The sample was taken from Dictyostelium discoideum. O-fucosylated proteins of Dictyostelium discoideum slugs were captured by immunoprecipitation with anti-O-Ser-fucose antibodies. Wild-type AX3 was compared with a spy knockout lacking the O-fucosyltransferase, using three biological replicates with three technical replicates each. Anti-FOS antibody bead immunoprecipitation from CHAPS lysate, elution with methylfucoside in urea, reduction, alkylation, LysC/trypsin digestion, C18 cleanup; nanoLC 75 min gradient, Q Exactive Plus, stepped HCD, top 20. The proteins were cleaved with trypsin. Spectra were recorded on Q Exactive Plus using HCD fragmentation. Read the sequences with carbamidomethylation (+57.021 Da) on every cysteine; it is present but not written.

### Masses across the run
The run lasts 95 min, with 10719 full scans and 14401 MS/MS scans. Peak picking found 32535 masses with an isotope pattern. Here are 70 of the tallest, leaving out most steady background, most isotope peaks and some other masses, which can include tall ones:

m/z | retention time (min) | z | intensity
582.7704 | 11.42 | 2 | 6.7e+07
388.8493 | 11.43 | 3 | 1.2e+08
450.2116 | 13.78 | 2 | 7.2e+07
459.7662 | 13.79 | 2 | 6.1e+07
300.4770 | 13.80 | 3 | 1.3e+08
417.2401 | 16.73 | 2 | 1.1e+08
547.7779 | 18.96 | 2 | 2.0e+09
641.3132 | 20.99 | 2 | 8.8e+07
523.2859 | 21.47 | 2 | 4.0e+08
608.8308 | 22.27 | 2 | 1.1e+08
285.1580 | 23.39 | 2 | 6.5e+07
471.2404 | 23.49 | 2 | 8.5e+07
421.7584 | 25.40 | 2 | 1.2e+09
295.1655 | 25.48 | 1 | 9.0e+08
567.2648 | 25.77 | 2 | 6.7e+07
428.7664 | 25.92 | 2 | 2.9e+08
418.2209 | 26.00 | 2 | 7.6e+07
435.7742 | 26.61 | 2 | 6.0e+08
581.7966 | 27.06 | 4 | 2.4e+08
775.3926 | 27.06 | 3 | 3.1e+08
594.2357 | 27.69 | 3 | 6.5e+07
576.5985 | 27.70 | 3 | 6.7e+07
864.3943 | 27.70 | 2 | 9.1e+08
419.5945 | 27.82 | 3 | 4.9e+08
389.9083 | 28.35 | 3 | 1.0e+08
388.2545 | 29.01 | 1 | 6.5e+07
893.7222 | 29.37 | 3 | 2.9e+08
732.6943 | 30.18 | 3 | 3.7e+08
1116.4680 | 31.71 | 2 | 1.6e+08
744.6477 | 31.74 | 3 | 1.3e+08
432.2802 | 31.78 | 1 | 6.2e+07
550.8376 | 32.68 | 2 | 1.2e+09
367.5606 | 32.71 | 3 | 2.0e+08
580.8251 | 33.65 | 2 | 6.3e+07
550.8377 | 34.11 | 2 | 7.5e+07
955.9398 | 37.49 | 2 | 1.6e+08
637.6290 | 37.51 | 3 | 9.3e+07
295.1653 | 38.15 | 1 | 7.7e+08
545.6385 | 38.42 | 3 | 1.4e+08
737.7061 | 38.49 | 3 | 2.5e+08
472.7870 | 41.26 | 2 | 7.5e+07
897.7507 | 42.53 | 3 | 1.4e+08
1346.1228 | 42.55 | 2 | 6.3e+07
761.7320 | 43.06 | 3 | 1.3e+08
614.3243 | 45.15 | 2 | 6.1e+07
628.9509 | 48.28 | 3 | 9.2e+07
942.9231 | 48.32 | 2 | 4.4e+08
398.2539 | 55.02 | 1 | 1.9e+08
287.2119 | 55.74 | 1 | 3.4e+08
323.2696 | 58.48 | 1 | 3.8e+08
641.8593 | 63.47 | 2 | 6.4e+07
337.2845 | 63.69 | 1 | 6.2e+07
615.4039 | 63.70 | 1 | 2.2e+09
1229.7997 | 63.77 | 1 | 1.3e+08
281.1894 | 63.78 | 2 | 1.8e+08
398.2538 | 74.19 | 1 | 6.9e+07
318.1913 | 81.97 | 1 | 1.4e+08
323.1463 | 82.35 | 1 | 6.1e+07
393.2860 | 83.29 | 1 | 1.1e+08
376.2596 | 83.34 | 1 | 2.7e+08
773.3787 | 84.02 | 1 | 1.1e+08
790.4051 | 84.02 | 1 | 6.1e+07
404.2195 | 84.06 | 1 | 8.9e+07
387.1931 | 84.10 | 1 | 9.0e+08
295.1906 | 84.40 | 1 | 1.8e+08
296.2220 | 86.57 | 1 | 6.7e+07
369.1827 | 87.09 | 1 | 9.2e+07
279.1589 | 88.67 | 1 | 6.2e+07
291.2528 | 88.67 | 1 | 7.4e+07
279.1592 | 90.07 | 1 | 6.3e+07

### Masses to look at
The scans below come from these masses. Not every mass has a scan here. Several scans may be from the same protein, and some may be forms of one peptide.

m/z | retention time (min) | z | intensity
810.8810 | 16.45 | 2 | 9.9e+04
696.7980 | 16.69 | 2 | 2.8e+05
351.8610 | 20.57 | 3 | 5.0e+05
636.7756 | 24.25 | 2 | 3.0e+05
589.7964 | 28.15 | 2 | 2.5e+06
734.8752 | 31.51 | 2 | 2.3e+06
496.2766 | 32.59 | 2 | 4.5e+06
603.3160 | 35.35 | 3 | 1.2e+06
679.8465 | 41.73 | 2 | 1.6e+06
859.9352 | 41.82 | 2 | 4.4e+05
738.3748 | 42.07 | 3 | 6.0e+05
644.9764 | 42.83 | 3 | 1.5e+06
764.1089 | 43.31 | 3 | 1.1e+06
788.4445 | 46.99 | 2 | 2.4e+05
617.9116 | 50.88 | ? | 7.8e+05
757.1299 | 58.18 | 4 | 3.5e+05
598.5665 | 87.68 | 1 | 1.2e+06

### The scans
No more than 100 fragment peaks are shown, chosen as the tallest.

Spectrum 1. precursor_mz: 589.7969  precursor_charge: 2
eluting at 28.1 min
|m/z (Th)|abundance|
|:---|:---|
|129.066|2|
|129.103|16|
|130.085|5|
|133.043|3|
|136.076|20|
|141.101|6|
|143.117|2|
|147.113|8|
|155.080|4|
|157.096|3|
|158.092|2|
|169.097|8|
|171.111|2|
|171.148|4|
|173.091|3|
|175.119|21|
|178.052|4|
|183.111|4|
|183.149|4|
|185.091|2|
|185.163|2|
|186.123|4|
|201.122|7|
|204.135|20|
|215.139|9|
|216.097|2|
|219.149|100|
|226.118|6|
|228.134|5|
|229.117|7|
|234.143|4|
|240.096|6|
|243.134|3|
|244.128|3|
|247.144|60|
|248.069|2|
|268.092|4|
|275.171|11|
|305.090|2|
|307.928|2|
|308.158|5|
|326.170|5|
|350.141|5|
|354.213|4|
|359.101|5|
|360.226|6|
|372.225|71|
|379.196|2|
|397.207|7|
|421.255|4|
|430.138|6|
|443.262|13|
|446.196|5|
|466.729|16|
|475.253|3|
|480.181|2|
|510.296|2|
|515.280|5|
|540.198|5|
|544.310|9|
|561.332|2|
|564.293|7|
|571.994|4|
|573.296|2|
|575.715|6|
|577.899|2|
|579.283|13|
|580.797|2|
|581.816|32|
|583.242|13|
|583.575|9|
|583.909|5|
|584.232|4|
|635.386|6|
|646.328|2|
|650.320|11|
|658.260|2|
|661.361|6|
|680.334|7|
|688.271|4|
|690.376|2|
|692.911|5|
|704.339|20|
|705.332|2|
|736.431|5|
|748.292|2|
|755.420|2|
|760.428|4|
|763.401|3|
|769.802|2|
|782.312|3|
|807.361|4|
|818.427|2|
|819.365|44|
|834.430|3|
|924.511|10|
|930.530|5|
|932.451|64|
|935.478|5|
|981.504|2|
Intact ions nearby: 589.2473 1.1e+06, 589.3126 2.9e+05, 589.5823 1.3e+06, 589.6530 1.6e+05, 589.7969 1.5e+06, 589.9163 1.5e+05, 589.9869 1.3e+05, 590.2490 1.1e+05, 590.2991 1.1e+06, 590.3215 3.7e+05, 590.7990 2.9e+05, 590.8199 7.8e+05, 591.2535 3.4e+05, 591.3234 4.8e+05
Peaks accounted for: 147.113 [y1], 204.135 [y2], 275.171 [y3], 372.225 [y4], 443.262 [y5], 544.310 [y6], 704.339 [y7], 819.365 [y8], 932.451 [y9], 466.729 [y9^2+], 247.144 [b2], 360.226 [b3], 475.253 [b4], 807.361 [b7], 129.103 [y1-18], 130.085 [y1-17], 186.123 [y2-18], 354.213 [y4-18], 219.149 [a2], 580.797 [parent-18^2+], 129.066 [int. AG], 141.101 [int. AP-28], 155.080 [int. TA-18], 169.097 [int. AP], 173.091 [int. TA], 201.122 [int. ID-28], 226.118 [int. PAG], 229.117 [int. ID], 133.043 [imm C(cam)]
First choice: FVIDCTAPAGK (99%)

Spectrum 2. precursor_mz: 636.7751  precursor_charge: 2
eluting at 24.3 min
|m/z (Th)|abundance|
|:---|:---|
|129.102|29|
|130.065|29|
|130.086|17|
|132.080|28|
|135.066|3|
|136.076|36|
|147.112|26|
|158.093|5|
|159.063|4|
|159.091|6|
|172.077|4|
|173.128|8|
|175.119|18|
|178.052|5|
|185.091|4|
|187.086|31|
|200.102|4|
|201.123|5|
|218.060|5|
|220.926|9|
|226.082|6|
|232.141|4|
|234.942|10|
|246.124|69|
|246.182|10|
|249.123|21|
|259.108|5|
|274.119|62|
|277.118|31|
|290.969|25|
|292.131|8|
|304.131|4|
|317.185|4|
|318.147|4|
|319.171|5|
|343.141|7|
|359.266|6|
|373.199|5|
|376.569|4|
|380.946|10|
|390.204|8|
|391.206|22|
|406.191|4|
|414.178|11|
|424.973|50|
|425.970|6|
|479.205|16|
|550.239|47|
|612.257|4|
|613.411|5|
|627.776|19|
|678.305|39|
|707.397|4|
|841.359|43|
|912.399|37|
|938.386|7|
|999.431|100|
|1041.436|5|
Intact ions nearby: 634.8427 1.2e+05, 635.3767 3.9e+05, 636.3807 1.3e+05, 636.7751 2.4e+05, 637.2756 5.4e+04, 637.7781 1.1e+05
Peaks accounted for: 175.119 [y1], 232.141 [y2], 319.171 [y3], 479.205 [y4], 550.239 [y5], 678.305 [y6], 841.359 [y7], 912.399 [y8], 999.431 [y9], 274.119 [b2], 158.093 [y1-17], 343.141 [b3-18], 414.178 [b4-18], 246.124 [a2], 627.776 [parent-18^2+], 200.102 [int. QA], 292.131 [int. YQ], 136.076 [imm Y], 159.091 [imm W]
First choice: SWSAYQACSGR (99%)

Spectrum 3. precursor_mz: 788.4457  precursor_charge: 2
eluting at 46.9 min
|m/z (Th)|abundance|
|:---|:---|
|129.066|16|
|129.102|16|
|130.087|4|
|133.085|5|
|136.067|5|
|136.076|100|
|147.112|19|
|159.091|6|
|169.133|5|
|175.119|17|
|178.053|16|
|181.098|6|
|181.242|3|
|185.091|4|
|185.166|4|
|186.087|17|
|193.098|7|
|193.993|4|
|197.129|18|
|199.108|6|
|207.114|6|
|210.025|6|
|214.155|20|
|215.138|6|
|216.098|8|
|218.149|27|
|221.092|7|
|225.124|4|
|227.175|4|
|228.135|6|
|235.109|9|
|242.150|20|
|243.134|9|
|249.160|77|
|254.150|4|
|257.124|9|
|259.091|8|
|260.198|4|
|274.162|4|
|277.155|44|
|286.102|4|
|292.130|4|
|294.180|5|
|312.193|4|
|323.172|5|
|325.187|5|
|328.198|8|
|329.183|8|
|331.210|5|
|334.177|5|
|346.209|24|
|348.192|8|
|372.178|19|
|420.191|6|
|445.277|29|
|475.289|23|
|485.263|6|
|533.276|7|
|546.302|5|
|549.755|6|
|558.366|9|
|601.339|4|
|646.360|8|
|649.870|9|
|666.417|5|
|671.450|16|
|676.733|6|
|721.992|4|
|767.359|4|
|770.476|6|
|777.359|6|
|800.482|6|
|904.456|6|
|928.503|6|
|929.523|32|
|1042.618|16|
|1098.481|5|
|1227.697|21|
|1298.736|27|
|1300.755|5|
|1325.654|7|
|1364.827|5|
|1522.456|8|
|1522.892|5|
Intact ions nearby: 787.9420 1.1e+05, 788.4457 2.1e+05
Peaks accounted for: 147.112 [y1], 218.149 [y2], 346.209 [y3], 445.277 [y4], 558.366 [y5], 671.450 [y6], 800.482 [y7], 929.523 [y8], 1042.618 [y9], 1227.697 [y11], 1298.736 [y12], 649.870 [y12^2+], 277.155 [b2], 348.192 [b3], 533.276 [b5], 646.360 [b6], 904.456 [b8], 129.102 [y1-18], 130.087 [y1-17], 328.198 [y3-18], 329.183 [y3-17], 249.160 [a2], 129.066 [int. AG], 186.087 [int. GQ], 207.114 [int. YA-28], 214.155 [int. QI-28], 215.138 [int. IE-28], 225.124 [int. IE-18], 227.175 [int. LI], 228.135 [int. VQ], 235.109 [int. YA], 242.150 [int. QI], 243.134 [int. IE], 257.124 [int. AGQ], 259.091 [int. EE], 292.130 [int. YAG], 372.178 [int. IEE], 420.191 [int. YAGQ], 485.263 [int. IEEL], 136.076 [imm Y]
First choice: IYAGQIEELIVQAK via the M+1 peak (99%)

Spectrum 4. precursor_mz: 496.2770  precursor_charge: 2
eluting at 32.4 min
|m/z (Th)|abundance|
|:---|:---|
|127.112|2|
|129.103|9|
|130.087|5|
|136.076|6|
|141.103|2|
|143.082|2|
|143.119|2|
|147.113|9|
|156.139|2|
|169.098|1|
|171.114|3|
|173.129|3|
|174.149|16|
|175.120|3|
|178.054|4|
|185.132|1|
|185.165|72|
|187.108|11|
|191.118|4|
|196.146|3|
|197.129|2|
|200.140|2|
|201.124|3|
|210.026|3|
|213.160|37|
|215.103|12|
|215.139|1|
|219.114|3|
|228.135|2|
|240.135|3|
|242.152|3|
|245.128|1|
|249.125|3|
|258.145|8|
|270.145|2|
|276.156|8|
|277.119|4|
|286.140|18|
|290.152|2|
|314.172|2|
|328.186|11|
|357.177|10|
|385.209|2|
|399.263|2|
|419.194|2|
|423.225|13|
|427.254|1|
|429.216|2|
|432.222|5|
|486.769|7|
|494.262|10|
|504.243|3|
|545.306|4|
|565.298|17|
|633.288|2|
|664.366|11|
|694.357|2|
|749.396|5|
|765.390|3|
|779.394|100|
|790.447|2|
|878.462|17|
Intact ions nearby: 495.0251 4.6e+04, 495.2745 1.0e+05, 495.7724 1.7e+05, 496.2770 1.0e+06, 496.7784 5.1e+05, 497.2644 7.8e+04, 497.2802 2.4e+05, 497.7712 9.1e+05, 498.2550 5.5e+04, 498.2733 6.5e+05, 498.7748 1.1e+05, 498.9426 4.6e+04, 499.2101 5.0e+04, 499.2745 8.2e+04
Peaks accounted for: 147.113 [y1], 276.156 [y2], 423.225 [y3], 494.262 [y4], 565.298 [y5], 664.366 [y6], 779.394 [y7], 878.462 [y8], 213.160 [b2], 328.186 [b3], 427.254 [b4], 129.103 [y1-18], 130.087 [y1-17], 258.145 [y2-18], 185.165 [a2], 399.263 [a4], 143.082 [int. AA], 143.119 [int. VA-28], 171.114 [int. VA], 187.108 [int. VD-28], 191.118 [int. AF-28], 215.103 [int. VD], 219.114 [int. AF], 242.152 [int. VAA], 249.125 [int. FE-28], 277.119 [int. FE], 286.140 [int. DVA], 290.152 [int. AAF], 314.172 [int. VDV], 357.177 [int. DVAA], 385.209 [int. VDVA], 419.194 [int. AAFE]
First choice: IVDVAAFEK (99%)

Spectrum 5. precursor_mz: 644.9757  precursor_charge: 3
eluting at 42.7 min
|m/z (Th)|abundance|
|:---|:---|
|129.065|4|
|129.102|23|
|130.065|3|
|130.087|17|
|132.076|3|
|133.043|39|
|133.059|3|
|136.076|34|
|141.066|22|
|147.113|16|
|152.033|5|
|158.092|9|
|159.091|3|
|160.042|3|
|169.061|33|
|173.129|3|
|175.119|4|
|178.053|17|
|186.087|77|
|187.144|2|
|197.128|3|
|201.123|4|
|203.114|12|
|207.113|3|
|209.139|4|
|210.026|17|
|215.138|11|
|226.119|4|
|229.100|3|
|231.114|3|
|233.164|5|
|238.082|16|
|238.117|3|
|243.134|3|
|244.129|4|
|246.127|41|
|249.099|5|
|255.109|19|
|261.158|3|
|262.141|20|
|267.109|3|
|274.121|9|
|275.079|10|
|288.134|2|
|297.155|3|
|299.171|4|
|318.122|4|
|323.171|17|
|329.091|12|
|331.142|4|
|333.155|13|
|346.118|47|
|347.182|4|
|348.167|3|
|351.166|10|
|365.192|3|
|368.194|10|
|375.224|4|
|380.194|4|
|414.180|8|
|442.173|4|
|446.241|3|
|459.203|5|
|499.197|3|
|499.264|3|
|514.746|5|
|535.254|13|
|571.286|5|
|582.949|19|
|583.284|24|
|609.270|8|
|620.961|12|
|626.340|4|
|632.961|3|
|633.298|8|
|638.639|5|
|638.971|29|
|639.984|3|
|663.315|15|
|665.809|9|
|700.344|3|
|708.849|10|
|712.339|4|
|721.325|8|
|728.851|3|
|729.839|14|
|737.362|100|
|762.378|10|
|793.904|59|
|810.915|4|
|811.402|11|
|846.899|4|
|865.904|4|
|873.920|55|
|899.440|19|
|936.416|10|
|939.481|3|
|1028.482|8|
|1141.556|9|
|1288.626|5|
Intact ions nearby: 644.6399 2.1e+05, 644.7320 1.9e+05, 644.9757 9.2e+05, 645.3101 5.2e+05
Peaks accounted for: 147.113 [y1], 262.141 [y2], 375.224 [y3], 535.254 [y4], 663.315 [y5], 762.378 [y6], 899.440 [y7], 1028.482 [y8], 514.746 [y8^2+], 1141.556 [y9], 571.286 [y9^2+], 1288.626 [y10], 708.849 [y11^2+], 737.362 [y12^2+], 793.904 [y13^2+], 873.920 [y14^2+], 582.949 [y14^3+], 620.961 [y15^3+], 186.087 [b2], 346.118 [b3], 459.203 [b4], 129.102 [y1-18], 130.087 [y1-17], 244.129 [y2-18], 700.344 [y11-17^2+], 728.851 [y12-17^2+], 169.061 [b2-17], 329.091 [b3-17], 442.173 [b4-17], 499.197 [b5-17], 158.092 [a2], 318.122 [a3], 638.639 [parent-18^3+], 638.971 [parent-17^3+], 215.138 [int. LE-28], 233.164 [int. FL-28], 243.134 [int. LE], 246.127 [int. CL-28], 249.099 [int. EH-18], 261.158 [int. FL], 267.109 [int. EH], 274.121 [int. CL], 275.079 [int. NC], 299.171 [int. LGQ], 331.142 [int. CLG], 333.155 [int. GQF], 365.192 [int. HVQ], 380.194 [int. LEH], 446.241 [int. LGQF], 133.043 [imm C(cam)], 583.284 [y14^3+ isotope]
First choice: ANCLGQFLEHVQCIDK via the M+1 peak (99%)

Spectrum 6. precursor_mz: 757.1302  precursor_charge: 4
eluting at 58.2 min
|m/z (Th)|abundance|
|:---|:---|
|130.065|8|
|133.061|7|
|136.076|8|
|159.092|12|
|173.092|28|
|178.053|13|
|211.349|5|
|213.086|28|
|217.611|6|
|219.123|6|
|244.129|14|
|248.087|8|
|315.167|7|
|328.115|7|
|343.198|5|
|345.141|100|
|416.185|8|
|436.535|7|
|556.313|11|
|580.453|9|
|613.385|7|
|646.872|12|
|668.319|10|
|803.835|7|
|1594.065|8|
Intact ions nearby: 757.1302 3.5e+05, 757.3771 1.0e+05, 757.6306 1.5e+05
Peaks accounted for: 133.061 [y1], 248.087 [y2], 345.141 [y3], 416.185 [y4], 173.092 [b2], 244.129 [b3], 343.198 [b4], 556.313 [b7], 328.115 [y3-17], 213.086 [int. PD], 159.092 [imm W]
First choice: TAAVAAAPVAAVEAVEFTQQPIAEWSAPDN via the M+1 peak (90%)

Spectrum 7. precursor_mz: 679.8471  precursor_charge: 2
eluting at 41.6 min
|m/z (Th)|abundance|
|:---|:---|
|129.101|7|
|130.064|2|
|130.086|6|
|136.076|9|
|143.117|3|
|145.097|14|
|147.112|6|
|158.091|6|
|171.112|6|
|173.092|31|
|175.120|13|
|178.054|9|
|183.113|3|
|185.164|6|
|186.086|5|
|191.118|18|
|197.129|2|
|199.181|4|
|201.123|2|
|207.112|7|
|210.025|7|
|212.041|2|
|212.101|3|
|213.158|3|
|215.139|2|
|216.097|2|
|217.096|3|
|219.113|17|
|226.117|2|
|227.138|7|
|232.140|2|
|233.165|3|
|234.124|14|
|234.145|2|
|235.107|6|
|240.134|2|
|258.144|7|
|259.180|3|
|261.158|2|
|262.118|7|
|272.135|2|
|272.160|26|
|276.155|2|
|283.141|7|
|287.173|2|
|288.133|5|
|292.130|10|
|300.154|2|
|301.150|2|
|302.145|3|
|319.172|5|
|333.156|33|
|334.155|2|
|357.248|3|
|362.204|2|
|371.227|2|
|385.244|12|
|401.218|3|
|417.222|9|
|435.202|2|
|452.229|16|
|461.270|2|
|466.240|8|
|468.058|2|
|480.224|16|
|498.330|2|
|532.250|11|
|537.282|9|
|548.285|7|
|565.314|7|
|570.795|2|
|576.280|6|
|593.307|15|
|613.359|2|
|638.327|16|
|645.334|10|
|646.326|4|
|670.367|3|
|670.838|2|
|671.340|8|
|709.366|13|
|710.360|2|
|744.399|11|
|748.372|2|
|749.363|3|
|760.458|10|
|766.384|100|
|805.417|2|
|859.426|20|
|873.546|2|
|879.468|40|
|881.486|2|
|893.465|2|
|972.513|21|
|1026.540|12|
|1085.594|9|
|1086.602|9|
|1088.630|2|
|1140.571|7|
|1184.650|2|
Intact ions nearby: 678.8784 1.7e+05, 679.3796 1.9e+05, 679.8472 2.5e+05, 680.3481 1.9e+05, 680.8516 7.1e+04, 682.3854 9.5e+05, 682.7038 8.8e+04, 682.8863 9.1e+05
Peaks accounted for: 175.120 [y1], 232.140 [y2], 319.172 [y3], 466.240 [y4], 537.282 [y5], 638.327 [y6], 709.366 [y7], 766.384 [y8], 879.468 [y9], 1026.540 [y10], 1140.571 [y11], 570.795 [y11^2+], 219.113 [b2], 333.156 [b3], 480.224 [b4], 593.307 [b5], 893.465 [b9], 158.091 [y1-17], 302.145 [y3-17], 748.372 [y8-18], 749.363 [y8-17], 576.280 [b5-17], 191.118 [a2], 452.229 [a4], 565.314 [a5], 670.838 [parent-18^2+], 671.340 [parent-17^2+], 143.117 [int. IG-28], 171.112 [int. IG], 186.086 [int. AN], 207.112 [int. FS-28], 217.096 [int. FS-18], 233.165 [int. FI-28], 234.124 [int. NF-28], 235.107 [int. FS], 261.158 [int. FI], 262.118 [int. NF], 292.130 [int. FSG], 301.150 [int. GATA]
First choice: FANFIGATAFSGR (99%)
Another precursor seems to contribute: TAVIIDVLDQNR/2 at m/z 678.88, with 173.092 [b2], 272.160 [b3], 385.244 [b4], 417.222 [y3], 498.330 [b5], 532.250 [y4], 613.359 [b6], 645.334 [y5], 744.399 [y6], 859.426 [y7], 972.513 [y8], 1085.594 [y9]

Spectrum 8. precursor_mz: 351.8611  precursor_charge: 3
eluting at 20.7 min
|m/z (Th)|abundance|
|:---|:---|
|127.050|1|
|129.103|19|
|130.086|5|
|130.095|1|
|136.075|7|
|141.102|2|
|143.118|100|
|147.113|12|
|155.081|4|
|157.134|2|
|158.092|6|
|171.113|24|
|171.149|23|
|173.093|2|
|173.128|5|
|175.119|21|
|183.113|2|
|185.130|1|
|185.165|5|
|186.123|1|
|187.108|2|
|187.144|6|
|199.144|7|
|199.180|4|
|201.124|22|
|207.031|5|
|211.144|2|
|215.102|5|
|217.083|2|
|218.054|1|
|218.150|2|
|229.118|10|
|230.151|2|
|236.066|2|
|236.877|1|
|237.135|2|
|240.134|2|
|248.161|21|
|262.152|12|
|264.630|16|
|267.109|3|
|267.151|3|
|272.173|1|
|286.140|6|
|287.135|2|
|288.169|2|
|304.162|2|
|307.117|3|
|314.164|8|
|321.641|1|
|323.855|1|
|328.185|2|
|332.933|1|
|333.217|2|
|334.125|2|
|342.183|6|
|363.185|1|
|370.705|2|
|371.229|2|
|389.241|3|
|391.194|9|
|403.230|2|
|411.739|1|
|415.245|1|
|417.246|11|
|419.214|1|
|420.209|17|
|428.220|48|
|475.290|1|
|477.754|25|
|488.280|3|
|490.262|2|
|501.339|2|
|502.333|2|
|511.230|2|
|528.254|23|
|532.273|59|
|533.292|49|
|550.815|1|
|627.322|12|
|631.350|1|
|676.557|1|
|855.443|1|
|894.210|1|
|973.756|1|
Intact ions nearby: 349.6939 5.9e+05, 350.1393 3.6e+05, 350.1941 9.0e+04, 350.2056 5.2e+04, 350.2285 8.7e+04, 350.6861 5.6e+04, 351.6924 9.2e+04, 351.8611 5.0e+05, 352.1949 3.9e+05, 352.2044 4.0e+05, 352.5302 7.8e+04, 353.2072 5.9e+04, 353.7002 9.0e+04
Peaks accounted for: 175.119 [y1], 262.152 [y2], 391.194 [y3], 528.254 [y4], 264.630 [y4^2+], 627.322 [y5], 314.164 [y5^2+], 370.705 [y6^2+], 428.220 [y7^2+], 477.754 [y8^2+], 199.144 [b2], 158.092 [y1-17], 511.230 [y4-17], 419.214 [y7-18^2+], 171.149 [a2], 328.185 [int. VDL]
First choice: VVDLVHESR (99%)

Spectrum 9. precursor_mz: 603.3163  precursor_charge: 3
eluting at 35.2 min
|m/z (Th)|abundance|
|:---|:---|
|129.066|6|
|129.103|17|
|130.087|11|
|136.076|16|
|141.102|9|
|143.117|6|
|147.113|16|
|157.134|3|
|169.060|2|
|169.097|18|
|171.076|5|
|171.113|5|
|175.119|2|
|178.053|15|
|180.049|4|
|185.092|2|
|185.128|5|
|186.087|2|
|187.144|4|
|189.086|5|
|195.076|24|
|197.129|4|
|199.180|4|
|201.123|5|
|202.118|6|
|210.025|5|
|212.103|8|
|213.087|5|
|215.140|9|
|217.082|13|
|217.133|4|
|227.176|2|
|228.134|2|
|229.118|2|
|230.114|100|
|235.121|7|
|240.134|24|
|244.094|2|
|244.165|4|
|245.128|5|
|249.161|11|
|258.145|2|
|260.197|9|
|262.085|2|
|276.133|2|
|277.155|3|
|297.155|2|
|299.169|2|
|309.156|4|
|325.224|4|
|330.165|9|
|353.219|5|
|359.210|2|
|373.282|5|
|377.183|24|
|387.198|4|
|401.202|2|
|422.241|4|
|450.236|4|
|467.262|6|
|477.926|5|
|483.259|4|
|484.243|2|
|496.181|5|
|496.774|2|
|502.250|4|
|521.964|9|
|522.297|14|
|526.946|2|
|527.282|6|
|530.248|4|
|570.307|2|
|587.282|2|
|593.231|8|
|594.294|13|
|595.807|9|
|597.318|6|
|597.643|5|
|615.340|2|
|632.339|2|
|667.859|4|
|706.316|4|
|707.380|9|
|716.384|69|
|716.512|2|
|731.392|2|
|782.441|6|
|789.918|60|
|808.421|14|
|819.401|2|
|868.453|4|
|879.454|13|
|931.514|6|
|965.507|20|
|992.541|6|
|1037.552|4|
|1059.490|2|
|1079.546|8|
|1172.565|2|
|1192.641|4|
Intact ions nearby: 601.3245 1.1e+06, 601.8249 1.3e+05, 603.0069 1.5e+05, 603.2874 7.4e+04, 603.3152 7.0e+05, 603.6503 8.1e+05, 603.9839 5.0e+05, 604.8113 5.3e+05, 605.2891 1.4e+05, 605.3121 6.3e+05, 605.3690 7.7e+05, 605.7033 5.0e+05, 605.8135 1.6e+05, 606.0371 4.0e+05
Peaks accounted for: 147.113 [y1], 260.197 [y2], 373.282 [y3], 187.144 [y3^2+], 731.392 [y6], 868.453 [y7], 965.507 [y8], 483.259 [y8^2+], 1079.546 [y9], 1192.641 [y10], 632.339 [y11^2+], 667.859 [y12^2+], 716.384 [y13^2+], 477.926 [y13^3+], 789.918 [y14^2+], 526.946 [y14^3+], 230.114 [b2], 377.183 [b3], 129.103 [y1-18], 130.087 [y1-17], 707.380 [y13-18^2+], 212.103 [b2-18], 213.087 [b2-17], 202.118 [a2], 597.318 [parent-18^3+], 597.643 [parent-17^3+], 141.102 [int. PA-28], 157.134 [int. AL-28], 169.097 [int. PA], 185.128 [int. AL], 199.180 [int. IL-28], 201.123 [int. DI-28], 217.133 [int. FP-28], 227.176 [int. IL], 228.134 [int. LN], 229.118 [int. DI], 235.121 [int. PH], 240.134 [int. PAA], 244.094 [int. QD], 245.128 [int. FP], 276.133 [int. QF], 299.169 [int. ALN], 353.219 [int. PAAL], 467.262 [int. PAALN], 496.181 [int. HQDD], 593.231 [int. PHQDD], 706.316 [int. PHQDDI]
First choice: TQFPAALNPHQDDILK (99%)

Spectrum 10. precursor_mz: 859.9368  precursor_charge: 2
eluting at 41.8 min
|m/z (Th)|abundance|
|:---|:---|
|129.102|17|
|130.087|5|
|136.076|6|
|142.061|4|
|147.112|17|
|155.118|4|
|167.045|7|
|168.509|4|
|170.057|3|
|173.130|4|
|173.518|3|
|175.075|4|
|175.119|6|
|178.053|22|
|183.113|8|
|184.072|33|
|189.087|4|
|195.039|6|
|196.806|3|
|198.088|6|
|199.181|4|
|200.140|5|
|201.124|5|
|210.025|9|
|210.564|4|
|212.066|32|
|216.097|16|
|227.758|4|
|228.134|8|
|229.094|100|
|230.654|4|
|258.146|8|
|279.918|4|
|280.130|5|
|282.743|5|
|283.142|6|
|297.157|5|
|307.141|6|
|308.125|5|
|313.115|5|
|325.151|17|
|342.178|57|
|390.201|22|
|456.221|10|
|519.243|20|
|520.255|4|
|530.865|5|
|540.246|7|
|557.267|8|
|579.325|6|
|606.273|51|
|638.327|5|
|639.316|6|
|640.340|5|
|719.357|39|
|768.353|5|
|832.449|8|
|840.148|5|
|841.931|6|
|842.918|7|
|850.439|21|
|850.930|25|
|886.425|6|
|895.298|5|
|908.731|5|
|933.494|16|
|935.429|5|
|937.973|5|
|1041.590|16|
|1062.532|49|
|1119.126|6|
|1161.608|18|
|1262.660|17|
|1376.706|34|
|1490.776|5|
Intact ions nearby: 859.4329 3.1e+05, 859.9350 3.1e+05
Peaks accounted for: 147.112 [y1], 390.201 [y3], 519.243 [y4], 606.273 [y5], 719.357 [y6], 832.449 [y7], 933.494 [y8], 1062.532 [y9], 1161.608 [y10], 1262.660 [y11], 1376.706 [y12], 229.094 [b2], 342.178 [b3], 456.221 [b4], 557.267 [b5], 886.425 [b8], 129.102 [y1-18], 130.087 [y1-17], 258.146 [y2-18], 212.066 [b2-17], 325.151 [b3-17], 540.246 [b5-17], 638.327 [b6-18], 639.316 [b6-17], 768.353 [b7-17], 850.439 [parent-18^2+], 850.930 [parent-17^2+], 173.130 [int. TV-28], 183.113 [int. TV-18], 198.088 [int. NT-18], 200.140 [int. NL-28], 201.124 [int. TV], 216.097 [int. NT], 228.134 [int. NL]
First choice: NNLNTVETLLSENEK via the M+1 peak (99%)

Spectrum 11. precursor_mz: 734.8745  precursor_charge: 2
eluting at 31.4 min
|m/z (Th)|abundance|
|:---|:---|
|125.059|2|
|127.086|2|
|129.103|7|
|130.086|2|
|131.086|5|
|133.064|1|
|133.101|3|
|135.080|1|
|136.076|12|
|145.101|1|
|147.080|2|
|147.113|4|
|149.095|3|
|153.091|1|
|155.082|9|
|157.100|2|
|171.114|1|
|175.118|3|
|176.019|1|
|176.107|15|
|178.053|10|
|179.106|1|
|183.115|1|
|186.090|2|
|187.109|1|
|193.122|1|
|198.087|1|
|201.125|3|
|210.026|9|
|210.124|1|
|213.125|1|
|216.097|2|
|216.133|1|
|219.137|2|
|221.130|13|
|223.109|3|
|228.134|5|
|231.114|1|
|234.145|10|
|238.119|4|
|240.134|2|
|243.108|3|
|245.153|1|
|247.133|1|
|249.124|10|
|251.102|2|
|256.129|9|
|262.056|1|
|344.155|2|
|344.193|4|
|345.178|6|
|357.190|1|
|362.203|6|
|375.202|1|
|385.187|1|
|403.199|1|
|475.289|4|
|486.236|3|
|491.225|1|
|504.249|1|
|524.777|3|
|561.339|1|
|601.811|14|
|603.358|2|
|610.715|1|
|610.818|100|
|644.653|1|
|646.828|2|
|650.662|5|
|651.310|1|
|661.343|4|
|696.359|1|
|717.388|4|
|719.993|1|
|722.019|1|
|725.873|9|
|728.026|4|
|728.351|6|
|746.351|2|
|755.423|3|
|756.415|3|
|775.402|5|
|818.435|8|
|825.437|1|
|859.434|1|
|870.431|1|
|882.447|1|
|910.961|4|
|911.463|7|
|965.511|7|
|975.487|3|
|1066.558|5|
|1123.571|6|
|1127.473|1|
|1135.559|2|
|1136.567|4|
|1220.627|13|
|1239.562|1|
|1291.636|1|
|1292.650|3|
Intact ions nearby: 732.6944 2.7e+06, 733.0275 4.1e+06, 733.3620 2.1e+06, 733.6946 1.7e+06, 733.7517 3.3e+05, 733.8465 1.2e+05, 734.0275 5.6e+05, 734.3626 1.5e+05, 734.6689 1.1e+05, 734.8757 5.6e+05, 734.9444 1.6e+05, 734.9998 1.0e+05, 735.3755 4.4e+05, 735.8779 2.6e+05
Peaks accounted for: 147.113 [y1], 234.145 [y2], 362.203 [y3], 475.289 [y4], 603.358 [y5], 717.388 [y6], 818.435 [y7], 965.511 [y8], 1066.558 [y9], 1123.571 [y10], 1220.627 [y11], 610.818 [y11^2+], 661.343 [y12^2+], 249.124 [b2], 403.199 [b4], 504.249 [b5], 651.310 [b6], 129.103 [y1-18], 130.086 [y1-17], 216.133 [y2-18], 344.193 [y3-18], 345.178 [y3-17], 524.777 [y9-18^2+], 601.811 [y11-18^2+], 231.114 [b2-18], 385.187 [b4-18], 486.236 [b5-18], 221.130 [a2], 375.202 [a4], 725.873 [parent-18^2+], 127.086 [int. PG-28], 155.082 [int. PG], 198.087 [int. TN-18], 216.097 [int. TN], 238.119 [int. TPG-18], 243.108 [int. NQ], 256.129 [int. TPG], 344.155 [int. TNQ], 491.225 [int. FTNQ]
First choice: FTPGTFTNQIQSK (99%)

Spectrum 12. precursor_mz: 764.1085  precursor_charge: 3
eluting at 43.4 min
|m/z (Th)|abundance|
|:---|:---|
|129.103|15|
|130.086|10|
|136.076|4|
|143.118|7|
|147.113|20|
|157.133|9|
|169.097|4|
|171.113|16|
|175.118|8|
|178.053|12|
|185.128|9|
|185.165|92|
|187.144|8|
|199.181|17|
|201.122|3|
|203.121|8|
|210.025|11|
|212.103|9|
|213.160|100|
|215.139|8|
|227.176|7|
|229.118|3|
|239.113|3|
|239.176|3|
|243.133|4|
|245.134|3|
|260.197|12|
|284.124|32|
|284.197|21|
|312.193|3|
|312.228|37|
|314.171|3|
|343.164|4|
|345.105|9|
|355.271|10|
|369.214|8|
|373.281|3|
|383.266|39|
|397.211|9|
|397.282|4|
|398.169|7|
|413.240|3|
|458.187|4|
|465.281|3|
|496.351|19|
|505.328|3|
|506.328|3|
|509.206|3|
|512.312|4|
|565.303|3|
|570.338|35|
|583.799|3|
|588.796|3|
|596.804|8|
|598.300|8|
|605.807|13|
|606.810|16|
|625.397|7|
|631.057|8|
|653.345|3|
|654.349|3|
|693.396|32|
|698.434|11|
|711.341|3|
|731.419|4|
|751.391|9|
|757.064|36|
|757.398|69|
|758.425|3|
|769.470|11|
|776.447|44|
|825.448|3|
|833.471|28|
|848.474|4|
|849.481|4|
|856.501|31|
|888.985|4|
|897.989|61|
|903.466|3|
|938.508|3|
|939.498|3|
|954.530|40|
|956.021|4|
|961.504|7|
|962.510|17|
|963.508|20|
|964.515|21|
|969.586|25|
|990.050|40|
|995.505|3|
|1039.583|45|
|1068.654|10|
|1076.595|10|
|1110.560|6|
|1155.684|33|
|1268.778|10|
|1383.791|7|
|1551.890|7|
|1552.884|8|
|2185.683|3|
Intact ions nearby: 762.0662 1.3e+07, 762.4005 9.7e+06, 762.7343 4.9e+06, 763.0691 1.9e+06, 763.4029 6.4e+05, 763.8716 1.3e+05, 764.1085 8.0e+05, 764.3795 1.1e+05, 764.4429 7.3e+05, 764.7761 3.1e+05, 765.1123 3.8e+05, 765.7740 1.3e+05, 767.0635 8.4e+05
Peaks accounted for: 175.118 [y1], 570.338 [y5], 698.434 [y6], 769.470 [y7], 856.501 [y8], 969.586 [y9], 1068.654 [y10], 1155.684 [y11], 1268.778 [y12], 1383.791 [y13], 1551.890 [y15], 776.447 [y15^2+], 833.471 [y16^2+], 897.989 [y17^2+], 954.530 [y18^2+], 990.050 [y19^2+], 1039.583 [y20^2+], 693.396 [y20^3+], 213.160 [b2], 312.228 [b3], 383.266 [b4], 496.351 [b5], 625.397 [b6], 888.985 [y17-18^2+], 185.165 [a2], 355.271 [a4], 143.118 [int. VA-28], 157.133 [int. AI-28], 169.097 [int. PA], 171.113 [int. VA], 185.128 [int. AI], 201.122 [int. IS], 212.103 [int. NP], 215.139 [int. IE-28], 229.118 [int. DI], 243.133 [int. IE], 284.124 [int. PAD], 284.197 [int. IVA], 314.171 [int. AIE], 397.211 [int. PADI], 397.282 [int. IVAI], 398.169 [int. NPAD], 413.240 [int. VAIE], 1552.884 [y15 isotope]
First choice: VIVAIENPADISVISAKPLGQR (99%)

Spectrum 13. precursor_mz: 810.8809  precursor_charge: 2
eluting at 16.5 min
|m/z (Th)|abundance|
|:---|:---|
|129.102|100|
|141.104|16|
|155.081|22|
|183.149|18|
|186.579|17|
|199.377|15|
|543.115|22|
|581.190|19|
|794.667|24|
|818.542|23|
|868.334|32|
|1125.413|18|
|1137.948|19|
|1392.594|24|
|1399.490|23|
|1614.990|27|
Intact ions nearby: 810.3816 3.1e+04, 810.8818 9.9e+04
Peaks accounted for: 868.334 [y8], 1125.413 [y10], 1392.594 [y13], 129.102 [y1-18]
First choice: VKGPIQEGCASGCEK via the M+1 peak (60%); other (40%)

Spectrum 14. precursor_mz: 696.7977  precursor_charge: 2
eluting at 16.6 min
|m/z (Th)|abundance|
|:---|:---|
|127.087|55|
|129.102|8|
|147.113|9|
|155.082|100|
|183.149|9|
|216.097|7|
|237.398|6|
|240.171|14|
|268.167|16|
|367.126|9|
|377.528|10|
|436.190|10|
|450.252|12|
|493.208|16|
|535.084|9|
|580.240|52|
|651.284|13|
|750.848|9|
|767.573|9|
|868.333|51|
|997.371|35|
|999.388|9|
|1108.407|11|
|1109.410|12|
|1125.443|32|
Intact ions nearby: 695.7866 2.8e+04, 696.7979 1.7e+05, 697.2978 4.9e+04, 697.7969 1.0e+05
Peaks accounted for: 147.113 [y1], 436.190 [y3], 493.208 [y4], 580.240 [y5], 651.284 [y6], 868.333 [y8], 997.371 [y9], 1125.443 [y10], 155.082 [b2], 268.167 [b3], 129.102 [y1-18], 1108.407 [y10-17], 127.087 [a2], 240.171 [a3], 216.097 [int. ASG], 1109.410 [y10-17 isotope]
First choice: GPIQEGCASGCEK (99%)

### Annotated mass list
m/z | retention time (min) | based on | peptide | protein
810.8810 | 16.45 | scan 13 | VKGPIQEGCASGCEK via the M+1 peak (uncertain) | uqcrh, if the peptide is right
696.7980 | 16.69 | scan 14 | GPIQEGCASGCEK | uqcrh
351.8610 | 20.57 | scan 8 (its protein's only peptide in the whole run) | VVDLVHESR | ndufa5 (rests on one peptide)
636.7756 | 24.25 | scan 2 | SWSAYQACSGR | uqcrh
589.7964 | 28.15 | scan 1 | FVIDCTAPAGK | rpl22 (or a close relative)
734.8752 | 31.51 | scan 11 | FTPGTFTNQIQSK | rpsA
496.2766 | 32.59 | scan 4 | IVDVAAFEK | rpl22 (or a close relative)
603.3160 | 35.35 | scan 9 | TQFPAALNPHQDDILK | rpsA
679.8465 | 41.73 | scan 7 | FANFIGATAFSGR | rpsA
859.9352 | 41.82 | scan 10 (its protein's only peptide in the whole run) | NNLNTVETLLSENEK via the M+1 peak | DDB_G0287543 (rests on one peptide)
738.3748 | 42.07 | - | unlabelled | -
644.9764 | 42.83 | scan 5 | ANCLGQFLEHVQCIDK via the M+1 peak | uqcrh
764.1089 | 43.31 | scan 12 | VIVAIENPADISVISAKPLGQR | rpsA
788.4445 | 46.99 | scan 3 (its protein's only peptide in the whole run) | IYAGQIEELIVQAK via the M+1 peak | ndufa5 (rests on one peptide)
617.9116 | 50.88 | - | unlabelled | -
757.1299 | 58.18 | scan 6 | TAAVAAAPVAAVEAVEFTQQPIAEWSAPDN via the M+1 peak | rpsA
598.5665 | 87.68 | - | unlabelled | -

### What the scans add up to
- Scans 1 and 4: 2 peptides of Large ribosomal subunit protein eL22A (rpl22, Q54JE3). These scans cover residues 15-34 of its 116 residues. Each could also come from a close relative.
- Scans 2, 5 and 14: 3 peptides of Probable cytochrome b-c1 complex subunit 6 (uqcrh, Q1ZXP3). These scans cover residues 10-33 and 43-58 of its 69 residues. Scan 13 may belong here too.
- Scans 3 and 8: 2 peptides of Probable NADH dehydrogenase [ubiquinone] 1 alpha subcomplex subunit 5 (ndufa5, Q559Z4). These scans cover residues 73-86 and 91-99 of its 117 residues.
- Scans 6, 7, 9, 11 and 12: 5 peptides of Small ribosomal subunit protein uS2 (rpsA, Q55BY1). These scans cover residues 2-17, 64-85, 90-115 and 216-245 of its 245 residues.